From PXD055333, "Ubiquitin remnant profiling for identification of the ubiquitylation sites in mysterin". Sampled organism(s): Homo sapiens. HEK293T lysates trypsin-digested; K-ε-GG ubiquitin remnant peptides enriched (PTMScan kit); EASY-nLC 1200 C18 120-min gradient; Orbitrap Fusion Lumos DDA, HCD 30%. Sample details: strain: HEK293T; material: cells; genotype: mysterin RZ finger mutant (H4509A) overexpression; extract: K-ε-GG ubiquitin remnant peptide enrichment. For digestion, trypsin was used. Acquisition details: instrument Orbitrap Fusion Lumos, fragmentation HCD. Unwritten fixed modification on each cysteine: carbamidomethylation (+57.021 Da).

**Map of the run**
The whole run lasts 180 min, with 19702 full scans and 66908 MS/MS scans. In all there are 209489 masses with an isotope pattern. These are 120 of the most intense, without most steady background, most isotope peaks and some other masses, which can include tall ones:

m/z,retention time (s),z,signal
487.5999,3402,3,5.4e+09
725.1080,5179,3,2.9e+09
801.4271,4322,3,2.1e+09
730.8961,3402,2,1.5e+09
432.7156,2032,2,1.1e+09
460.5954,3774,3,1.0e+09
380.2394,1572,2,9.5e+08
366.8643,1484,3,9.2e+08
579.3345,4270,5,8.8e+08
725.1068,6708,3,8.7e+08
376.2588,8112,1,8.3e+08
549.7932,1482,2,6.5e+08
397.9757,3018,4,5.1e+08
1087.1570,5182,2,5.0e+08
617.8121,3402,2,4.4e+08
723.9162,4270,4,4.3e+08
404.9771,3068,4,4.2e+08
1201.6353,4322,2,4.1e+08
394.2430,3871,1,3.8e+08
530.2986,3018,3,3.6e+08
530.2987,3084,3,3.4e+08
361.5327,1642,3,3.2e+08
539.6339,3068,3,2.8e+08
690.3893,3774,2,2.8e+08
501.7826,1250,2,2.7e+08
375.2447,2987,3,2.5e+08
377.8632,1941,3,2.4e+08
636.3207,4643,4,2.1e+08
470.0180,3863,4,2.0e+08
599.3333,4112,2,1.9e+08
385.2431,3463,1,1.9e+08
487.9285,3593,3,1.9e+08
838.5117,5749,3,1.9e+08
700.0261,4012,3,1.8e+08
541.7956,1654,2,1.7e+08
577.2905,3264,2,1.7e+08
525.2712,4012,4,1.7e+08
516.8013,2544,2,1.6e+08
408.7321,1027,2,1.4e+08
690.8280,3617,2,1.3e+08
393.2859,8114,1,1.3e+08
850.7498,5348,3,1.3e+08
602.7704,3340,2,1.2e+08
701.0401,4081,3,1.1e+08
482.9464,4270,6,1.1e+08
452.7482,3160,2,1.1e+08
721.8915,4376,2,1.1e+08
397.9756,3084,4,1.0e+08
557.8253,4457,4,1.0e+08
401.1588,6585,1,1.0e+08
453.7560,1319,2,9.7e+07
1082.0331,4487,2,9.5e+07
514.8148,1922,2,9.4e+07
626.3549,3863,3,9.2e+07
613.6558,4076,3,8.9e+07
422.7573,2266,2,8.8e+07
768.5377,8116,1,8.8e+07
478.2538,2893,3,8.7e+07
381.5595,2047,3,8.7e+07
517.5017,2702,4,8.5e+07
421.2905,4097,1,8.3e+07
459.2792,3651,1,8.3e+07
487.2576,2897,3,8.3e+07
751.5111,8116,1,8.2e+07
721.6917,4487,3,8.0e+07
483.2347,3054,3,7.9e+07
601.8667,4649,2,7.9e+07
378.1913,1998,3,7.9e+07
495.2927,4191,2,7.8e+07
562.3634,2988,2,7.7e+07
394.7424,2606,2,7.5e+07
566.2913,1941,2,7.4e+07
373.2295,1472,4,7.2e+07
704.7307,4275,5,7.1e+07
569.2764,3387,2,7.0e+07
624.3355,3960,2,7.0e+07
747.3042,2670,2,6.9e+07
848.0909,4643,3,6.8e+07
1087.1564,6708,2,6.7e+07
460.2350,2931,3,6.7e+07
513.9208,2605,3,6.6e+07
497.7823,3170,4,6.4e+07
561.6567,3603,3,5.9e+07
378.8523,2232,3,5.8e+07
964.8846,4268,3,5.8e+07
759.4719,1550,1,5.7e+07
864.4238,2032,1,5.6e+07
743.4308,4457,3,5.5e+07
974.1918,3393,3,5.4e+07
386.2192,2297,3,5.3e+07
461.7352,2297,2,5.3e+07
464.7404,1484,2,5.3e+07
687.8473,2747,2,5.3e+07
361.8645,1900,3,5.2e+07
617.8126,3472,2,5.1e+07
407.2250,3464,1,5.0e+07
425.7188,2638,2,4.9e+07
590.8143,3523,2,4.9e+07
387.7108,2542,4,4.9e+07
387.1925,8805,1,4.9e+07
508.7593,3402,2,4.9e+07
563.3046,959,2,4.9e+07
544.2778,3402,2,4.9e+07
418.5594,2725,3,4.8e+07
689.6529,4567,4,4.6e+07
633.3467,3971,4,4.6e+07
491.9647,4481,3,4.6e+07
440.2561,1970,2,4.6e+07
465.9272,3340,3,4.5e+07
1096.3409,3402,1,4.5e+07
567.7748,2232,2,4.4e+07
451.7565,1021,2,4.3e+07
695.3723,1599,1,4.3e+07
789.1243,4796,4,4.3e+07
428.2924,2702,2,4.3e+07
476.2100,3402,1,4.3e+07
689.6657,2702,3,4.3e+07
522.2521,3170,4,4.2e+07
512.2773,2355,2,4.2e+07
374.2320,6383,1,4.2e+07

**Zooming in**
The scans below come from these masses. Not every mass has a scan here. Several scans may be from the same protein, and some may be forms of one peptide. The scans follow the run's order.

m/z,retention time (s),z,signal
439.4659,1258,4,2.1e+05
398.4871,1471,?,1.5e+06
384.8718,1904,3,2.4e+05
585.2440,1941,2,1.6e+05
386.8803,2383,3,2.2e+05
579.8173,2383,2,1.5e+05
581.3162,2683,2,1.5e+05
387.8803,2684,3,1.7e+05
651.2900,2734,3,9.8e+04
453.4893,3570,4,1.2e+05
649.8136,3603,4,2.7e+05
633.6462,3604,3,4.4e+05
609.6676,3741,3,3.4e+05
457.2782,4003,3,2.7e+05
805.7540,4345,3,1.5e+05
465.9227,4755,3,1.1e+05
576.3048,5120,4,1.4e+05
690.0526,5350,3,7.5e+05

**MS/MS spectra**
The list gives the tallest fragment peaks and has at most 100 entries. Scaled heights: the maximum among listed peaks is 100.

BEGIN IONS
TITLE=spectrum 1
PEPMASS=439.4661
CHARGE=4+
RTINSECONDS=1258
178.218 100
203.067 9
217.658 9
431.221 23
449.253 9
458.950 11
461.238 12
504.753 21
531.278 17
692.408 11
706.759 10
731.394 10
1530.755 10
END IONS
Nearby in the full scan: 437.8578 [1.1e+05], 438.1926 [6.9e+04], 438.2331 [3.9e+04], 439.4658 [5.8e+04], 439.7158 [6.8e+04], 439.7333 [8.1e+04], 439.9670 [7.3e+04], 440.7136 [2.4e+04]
Annotation: 461.238 y(7) 2+, 504.753 y(8) 2+, 531.278 b(5)
Proposed peptide: KSLSDSESDDSKSK(gg)K, 25%; alternatively KSLSDSESDDSK(gg)SKK, 25%; alternatively KSLSDSESDDSKSKK(gg), 5%; alternatively something unlisted, 45%
From: Chromobox protein homolog 3 (CBX3, Q13185), if the peptide is right

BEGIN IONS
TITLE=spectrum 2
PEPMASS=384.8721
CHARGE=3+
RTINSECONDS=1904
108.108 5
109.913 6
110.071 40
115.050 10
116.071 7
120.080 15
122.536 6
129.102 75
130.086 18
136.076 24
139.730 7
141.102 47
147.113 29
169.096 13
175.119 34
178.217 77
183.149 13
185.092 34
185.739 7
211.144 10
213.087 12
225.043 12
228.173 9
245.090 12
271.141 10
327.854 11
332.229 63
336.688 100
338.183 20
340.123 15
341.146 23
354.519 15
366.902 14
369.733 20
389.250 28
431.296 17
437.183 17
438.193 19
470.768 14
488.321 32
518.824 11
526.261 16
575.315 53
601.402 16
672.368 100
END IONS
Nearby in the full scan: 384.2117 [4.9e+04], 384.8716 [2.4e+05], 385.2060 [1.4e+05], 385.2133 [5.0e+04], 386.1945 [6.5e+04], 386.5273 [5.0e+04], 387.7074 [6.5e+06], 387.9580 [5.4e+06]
Annotation: 147.113 y(1), 389.250 y(2), 488.321 y(3), 601.402 y(4), 369.733 y(5) 2+, 470.768 y(7) 2+, 213.087 b(2), 129.102 y(1)-H2O, 130.086 y(1)-NH3, 185.092 a(2), 338.183 int. SHI, 340.123 int. DSH, 110.071 imm(H)
Proposed peptide: DPDSHIVK(gg)K, 99%
From: KIF-binding protein (KIFBP, Q96EK5)

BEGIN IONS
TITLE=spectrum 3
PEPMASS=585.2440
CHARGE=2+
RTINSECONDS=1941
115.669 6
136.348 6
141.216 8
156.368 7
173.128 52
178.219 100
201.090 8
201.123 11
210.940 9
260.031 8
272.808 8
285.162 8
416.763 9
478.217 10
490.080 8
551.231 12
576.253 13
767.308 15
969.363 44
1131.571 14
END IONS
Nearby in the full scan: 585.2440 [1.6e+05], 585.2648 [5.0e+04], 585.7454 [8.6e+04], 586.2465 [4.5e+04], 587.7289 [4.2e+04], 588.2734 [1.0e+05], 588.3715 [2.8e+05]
Annotation: 551.231 y(5), 767.308 y(7), 969.363 y(9), 201.123 b(2), 173.128 a(2)
Proposed peptide: SLSDSESDDSK, 90%
From: Chromobox protein homolog 3 (CBX3, Q13185)

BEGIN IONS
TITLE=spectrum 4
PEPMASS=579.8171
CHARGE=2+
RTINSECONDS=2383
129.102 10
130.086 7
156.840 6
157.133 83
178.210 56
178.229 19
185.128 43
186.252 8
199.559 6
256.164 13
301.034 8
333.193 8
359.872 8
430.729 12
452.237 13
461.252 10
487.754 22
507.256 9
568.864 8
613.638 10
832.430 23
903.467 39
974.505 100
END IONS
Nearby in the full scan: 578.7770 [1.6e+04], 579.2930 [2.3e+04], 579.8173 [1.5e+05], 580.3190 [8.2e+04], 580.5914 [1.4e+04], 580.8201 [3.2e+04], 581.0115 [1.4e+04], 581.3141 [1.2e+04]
Annotation: 333.193 y(2), 461.252 y(3), 832.430 y(5), 903.467 y(6), 452.237 y(6) 2+, 974.505 y(7), 487.754 y(7) 2+, 185.128 b(2), 256.164 b(3), 129.102 y(1)-H2O, 130.086 y(1)-NH3, 157.133 a(2)
Proposed peptide: AIAAK(gg)EQWK, 99%
From: Outer kinetochore KNL1 complex subunit ZWINT (ZWINT, O95229)

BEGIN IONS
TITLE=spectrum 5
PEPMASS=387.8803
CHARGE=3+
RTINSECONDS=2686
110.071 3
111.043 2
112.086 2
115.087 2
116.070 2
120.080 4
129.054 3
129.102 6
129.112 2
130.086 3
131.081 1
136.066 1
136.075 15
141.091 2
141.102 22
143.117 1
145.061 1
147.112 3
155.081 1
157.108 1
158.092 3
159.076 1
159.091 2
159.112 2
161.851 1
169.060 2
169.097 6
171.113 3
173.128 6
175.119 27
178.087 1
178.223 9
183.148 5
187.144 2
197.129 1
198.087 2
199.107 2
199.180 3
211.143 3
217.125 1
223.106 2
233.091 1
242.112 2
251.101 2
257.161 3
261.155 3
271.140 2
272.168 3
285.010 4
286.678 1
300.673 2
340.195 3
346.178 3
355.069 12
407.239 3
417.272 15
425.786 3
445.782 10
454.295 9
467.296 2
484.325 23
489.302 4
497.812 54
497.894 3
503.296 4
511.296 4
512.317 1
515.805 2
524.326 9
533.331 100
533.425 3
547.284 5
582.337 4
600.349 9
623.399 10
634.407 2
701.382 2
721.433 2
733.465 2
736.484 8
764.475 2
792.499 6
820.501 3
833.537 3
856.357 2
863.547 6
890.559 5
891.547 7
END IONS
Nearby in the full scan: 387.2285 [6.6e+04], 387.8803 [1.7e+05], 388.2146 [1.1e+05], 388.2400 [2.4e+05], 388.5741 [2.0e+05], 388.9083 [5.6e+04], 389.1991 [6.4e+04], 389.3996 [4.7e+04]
Annotation: 147.112 y(1), 261.155 y(3), 131.081 y(3) 2+, 503.296 y(4), 600.349 y(5), 300.673 y(5) 2+, 701.382 y(6), 251.101 b(2), 129.102 y(1)-H2O, 130.086 y(1)-NH3, 233.091 b(2)-H2O, 346.178 b(3)-H2O, 223.106 a(2), 136.075 imm(Y)
Proposed peptide: YSLPTPK(gg)GGK, 90%
From: RNA-binding protein NOB1 (NOB1, Q9ULX3)

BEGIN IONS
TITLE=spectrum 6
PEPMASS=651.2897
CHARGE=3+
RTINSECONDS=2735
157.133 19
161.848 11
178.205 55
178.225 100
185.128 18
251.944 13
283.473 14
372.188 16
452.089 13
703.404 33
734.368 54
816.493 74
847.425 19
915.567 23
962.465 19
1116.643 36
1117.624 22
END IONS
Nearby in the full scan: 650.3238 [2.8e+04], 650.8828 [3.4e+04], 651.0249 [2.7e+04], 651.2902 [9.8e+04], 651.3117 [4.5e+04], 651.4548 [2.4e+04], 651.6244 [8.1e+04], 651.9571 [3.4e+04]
Annotation: 734.368 y(5), 962.465 y(7)
Proposed peptide: QLQDSCEEDLSEK(gg)EK, 30%; alternatively QLQDSCEEDLSEKEK(gg), 30%; alternatively something unlisted, 40%
From: Coiled-coil domain-containing protein 85C (CCDC85C, A6NKD9), if the peptide is right

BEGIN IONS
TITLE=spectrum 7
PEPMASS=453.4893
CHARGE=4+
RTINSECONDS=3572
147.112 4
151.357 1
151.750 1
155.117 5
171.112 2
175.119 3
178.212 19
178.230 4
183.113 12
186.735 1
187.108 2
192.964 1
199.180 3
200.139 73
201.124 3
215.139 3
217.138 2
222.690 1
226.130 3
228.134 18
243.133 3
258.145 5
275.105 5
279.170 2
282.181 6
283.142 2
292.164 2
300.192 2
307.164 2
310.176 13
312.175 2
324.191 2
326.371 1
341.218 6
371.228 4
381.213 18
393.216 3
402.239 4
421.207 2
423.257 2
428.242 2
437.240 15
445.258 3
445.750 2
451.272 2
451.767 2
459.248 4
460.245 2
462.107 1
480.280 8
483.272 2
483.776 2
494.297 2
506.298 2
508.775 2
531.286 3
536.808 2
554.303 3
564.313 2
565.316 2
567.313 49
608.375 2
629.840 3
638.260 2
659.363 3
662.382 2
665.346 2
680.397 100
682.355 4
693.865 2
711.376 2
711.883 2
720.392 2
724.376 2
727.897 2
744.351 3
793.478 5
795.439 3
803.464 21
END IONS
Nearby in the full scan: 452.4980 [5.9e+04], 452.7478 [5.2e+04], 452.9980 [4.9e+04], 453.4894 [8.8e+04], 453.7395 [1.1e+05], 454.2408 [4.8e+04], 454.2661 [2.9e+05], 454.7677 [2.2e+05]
Annotation: 175.119 y(1), 402.239 y(3), 531.286 y(4), 508.775 y(7) 2+, 565.316 y(8) 2+, 629.840 y(9) 2+, 711.376 y(10) 2+, 243.133 b(2), 215.139 a(2), 711.883 y(10) 2+ isotope
Proposed peptide: IEFYELDKK(gg)ENIR, 50%; alternatively IEFYELDK(gg)KENIR, 40%
From: Phosphomannomutase 2 (PMM2, O15305)

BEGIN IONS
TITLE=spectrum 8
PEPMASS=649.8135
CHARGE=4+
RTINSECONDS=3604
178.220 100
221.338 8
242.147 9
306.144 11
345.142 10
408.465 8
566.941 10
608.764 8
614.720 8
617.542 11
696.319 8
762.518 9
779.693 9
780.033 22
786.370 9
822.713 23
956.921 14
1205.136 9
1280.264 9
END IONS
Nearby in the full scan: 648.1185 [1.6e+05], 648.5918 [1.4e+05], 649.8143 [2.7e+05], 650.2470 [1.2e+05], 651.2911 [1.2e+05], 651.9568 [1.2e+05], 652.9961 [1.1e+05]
Annotation: 566.941 y(13) 3+, 956.921 y(15) 2+, 242.147 b(2)
Proposed peptide: IQEAK(gg)DVYKEHFQDDVFNEK, 30%; alternatively IQEAKDVYK(gg)EHFQDDVFNEK, 20%; alternatively IQEAKDVYKEHFQDDVFNEK(gg), 5%; alternatively something unlisted, 45%
From: Nicotinamide phosphoribosyltransferase (NAMPT, P43490), if the peptide is right

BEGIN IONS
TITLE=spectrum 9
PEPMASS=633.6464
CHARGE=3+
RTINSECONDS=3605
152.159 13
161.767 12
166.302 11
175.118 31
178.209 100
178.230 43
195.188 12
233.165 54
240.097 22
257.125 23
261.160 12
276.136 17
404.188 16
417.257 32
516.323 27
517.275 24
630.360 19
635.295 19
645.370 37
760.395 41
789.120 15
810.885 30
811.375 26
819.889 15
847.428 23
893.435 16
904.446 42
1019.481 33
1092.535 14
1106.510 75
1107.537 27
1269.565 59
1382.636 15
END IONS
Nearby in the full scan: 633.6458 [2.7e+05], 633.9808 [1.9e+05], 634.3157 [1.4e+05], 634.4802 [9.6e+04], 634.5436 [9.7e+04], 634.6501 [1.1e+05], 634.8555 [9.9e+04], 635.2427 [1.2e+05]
Annotation: 175.118 y(1), 417.257 y(2), 516.323 y(3), 645.370 y(4), 760.395 y(5), 847.428 y(6), 904.446 y(7), 1019.481 y(8), 1106.510 y(9), 1269.565 y(10), 635.295 y(10) 2+, 1382.636 y(11), 819.889 y(13) 2+, 893.435 y(14) 2+, 261.160 b(2), 517.275 b(4), 630.360 b(5), 810.885 y(13)-H2O 2+, 811.375 y(13)-NH3 2+, 233.165 a(2), 257.125 int. QQ, 276.136 int. FQ
Proposed peptide: LFQQIYSDGSDEVK(gg)R, 99%
From: Protein SGT1 homolog (SUGT1, Q9Y2Z0)

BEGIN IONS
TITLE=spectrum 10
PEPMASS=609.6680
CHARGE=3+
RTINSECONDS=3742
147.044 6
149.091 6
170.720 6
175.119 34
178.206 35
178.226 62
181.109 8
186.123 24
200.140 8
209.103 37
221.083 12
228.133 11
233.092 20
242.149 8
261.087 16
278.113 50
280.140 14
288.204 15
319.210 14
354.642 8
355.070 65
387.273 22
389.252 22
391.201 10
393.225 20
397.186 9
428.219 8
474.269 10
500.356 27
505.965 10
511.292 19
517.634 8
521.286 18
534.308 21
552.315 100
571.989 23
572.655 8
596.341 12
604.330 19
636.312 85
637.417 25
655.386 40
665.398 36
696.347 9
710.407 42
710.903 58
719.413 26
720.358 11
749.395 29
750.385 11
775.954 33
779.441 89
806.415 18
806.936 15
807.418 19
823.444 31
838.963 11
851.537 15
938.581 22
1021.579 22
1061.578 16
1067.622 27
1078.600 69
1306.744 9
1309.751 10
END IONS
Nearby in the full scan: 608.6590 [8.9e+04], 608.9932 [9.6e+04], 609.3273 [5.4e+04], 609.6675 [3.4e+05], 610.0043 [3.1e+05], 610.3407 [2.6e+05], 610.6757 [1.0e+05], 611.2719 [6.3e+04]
Annotation: 175.119 y(1), 288.204 y(2), 389.252 y(3), 552.315 y(4), 665.398 y(5), 779.441 y(6), 1021.579 y(7), 511.292 y(7) 2+, 1078.600 y(8), 596.341 y(9) 2+, 209.103 b(2), 280.140 b(3), 393.225 b(4), 521.286 b(5), 636.312 b(6), 749.395 b(7), 806.415 b(8), 186.123 y(3)-H2O 2+, 534.308 y(4)-H2O, 1061.578 y(8)-NH3, 181.109 a(2), 200.140 int. NI-CO, 228.133 int. NI, 242.149 int. LQ, 391.201 int. NIY, 807.418 b(8) isotope
Proposed peptide: HAALQDIGK(gg)NIYTIR, 99%
From: RNA-binding protein NOB1 (NOB1, Q9ULX3)

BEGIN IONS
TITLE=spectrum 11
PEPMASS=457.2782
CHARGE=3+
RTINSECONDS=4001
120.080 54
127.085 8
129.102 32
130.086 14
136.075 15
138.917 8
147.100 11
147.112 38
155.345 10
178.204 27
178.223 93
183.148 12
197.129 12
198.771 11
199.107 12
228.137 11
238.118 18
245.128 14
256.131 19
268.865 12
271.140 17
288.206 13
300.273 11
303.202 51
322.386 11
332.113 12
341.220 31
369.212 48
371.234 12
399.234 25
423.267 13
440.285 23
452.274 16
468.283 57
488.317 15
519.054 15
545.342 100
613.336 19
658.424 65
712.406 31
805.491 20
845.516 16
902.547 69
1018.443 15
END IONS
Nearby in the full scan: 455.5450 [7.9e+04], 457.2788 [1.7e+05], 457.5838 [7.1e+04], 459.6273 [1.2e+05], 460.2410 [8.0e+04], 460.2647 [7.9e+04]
Annotation: 147.112 y(1), 303.202 y(3), 545.342 y(4), 658.424 y(5), 805.491 y(6), 902.547 y(7), 197.129 b(2), 468.283 b(5), 712.406 b(7), 129.102 y(1)-H2O, 130.086 y(1)-NH3, 440.285 a(5), 199.107 int. PT, 238.118 int. PTG-H2O, 245.128 int. PF, 256.131 int. PTG, 369.212 int. PTGL, 399.234 int. K(gg)GV, 613.336 int. PTGLPF, 120.080 imm(F)
Proposed peptide: VPTGLPFIK(gg)GVK, 99%
From: Protein-S-isoprenylcysteine O-methyltransferase (ICMT, O60725)

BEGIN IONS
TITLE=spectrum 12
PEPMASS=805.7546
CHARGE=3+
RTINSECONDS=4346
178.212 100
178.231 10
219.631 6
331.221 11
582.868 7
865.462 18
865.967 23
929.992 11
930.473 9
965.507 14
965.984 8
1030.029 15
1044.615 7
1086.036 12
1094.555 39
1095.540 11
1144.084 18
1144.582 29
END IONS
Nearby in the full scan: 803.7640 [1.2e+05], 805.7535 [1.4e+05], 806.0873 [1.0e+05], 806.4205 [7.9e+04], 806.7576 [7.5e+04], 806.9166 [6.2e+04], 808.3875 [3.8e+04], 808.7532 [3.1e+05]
Annotation: 331.221 y(2), 865.462 y(13) 2+, 929.992 y(14) 2+, 965.507 y(15) 2+, 1030.029 y(16) 2+, 1094.555 y(17) 2+, 1144.084 y(18) 2+, 1086.036 y(17)-NH3 2+, 865.967 y(13) 2+ isotope, 1144.582 y(18) 2+ isotope
Proposed peptide: KVEEAEPEEFVVEK(gg)VLDRR, 90%
From: Chromobox protein homolog 3 (CBX3, Q13185)

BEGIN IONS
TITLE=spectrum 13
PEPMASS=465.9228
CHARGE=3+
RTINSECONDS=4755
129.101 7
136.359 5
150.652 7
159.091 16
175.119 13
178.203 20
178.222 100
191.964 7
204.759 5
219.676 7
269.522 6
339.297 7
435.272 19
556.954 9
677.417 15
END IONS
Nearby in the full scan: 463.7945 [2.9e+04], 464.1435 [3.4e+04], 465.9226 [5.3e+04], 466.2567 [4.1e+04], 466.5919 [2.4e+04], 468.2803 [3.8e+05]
Annotation: 175.119 y(1), 435.272 y(3), 677.417 y(4), 159.091 imm(W)
Proposed peptide: QFWSGLK(gg)LFR, 90%
From: Intron Large complex component GCFC2 (GCFC2, P16383)

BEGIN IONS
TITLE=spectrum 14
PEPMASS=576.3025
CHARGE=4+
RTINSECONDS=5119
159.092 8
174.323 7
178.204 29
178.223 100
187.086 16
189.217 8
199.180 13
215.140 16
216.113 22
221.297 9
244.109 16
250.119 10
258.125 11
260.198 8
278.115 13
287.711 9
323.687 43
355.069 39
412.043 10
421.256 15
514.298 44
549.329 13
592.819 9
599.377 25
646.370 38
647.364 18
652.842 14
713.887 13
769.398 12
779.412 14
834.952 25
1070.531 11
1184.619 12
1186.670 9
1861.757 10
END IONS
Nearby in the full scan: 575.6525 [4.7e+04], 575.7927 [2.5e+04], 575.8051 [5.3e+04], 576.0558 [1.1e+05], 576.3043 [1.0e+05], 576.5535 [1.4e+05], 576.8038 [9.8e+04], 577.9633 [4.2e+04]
Annotation: 260.198 y(2), 599.377 y(5), 592.819 y(10) 2+, 713.887 y(11) 2+, 834.952 y(13) 2+, 244.109 b(2), 769.398 y(12)-H2O 2+, 216.113 a(2), 159.092 imm(W)
Proposed peptide: GWNYILEK(gg)YDGHLPIEIK, 90%
From: Nicotinamide phosphoribosyltransferase (NAMPT, P43490)

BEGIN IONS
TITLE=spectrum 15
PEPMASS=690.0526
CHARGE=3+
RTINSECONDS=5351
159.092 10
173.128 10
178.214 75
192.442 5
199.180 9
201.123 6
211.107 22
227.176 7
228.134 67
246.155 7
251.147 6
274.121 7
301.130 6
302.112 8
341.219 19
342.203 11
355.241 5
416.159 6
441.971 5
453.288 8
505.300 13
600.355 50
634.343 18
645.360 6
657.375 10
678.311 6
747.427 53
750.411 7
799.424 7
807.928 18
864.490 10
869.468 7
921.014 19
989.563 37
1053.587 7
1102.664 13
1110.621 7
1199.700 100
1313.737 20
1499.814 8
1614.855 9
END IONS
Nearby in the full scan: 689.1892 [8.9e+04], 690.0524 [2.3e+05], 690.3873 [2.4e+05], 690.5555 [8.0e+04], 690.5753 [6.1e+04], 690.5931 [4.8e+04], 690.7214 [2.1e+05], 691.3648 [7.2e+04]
Annotation: 505.300 y(5), 634.343 y(6), 747.427 y(7), 989.563 y(8), 1199.700 y(10), 600.355 y(10) 2+, 1313.737 y(11), 657.375 y(11) 2+, 1499.814 y(12), 750.411 y(12) 2+, 1614.855 y(13), 807.928 y(13) 2+, 921.014 y(15) 2+, 228.134 b(2), 341.219 b(3), 201.123 y(4)-NH3 2+, 799.424 y(13)-NH3 2+, 211.107 b(2)-NH3, 199.180 int. LI-CO, 227.176 int. LI, 274.121 int. DW-CO, 301.130 int. WN, 302.112 int. DW, 342.203 int. LID, 416.159 int. DWN, 159.092 imm(W)
Proposed peptide: VQLIDWNPLK(gg)LESTGLK, 99%
From: Intron Large complex component GCFC2 (GCFC2, P16383)

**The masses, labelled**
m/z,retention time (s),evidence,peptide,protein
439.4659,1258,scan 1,KSLSDSESDDSKSK(gg)K (only a guess),"CBX3, if the peptide is right"
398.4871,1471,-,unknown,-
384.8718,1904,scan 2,DPDSHIVK(gg)K,KIFBP
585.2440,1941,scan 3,SLSDSESDDSK,CBX3
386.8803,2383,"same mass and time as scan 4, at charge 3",AIAAK(gg)EQWK,ZWINT
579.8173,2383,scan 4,AIAAK(gg)EQWK,ZWINT
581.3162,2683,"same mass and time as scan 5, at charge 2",YSLPTPK(gg)GGK,NOB1
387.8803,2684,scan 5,YSLPTPK(gg)GGK,NOB1
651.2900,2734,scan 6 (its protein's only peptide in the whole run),QLQDSCEEDLSEK(gg)EK (only a guess),"CCDC85C, if the peptide is right (rests on one peptide)"
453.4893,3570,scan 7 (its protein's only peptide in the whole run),IEFYELDKK(gg)ENIR (site uncertain),PMM2 (rests on one peptide)
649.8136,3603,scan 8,IQEAK(gg)DVYKEHFQDDVFNEK (only a guess),"NAMPT, if the peptide is right"
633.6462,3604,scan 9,LFQQIYSDGSDEVK(gg)R,SUGT1
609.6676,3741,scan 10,HAALQDIGK(gg)NIYTIR,NOB1
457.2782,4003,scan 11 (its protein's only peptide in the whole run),VPTGLPFIK(gg)GVK,ICMT (rests on one peptide)
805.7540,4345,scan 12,KVEEAEPEEFVVEK(gg)VLDRR,CBX3
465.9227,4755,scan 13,QFWSGLK(gg)LFR,GCFC2
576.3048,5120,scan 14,GWNYILEK(gg)YDGHLPIEIK,NAMPT
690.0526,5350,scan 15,VQLIDWNPLK(gg)LESTGLK,GCFC2

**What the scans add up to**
- Scans 3 and 12: 2 peptides of Chromobox protein homolog 3 (CBX3, Q13185). These scans cover residues 21-39 and 93-103 of its 183 residues. Scan 1 may belong here too.
- Scans 5 and 10: 2 peptides of RNA-binding protein NOB1 (NOB1, Q9ULX3). These scans cover residues 17-31 and 324-333 of its 412 residues.
- Scans 13 and 15: 2 peptides of Intron Large complex component GCFC2 (GCFC2, P16383). These scans cover residues 504-520 and 646-655 of its 781 residues.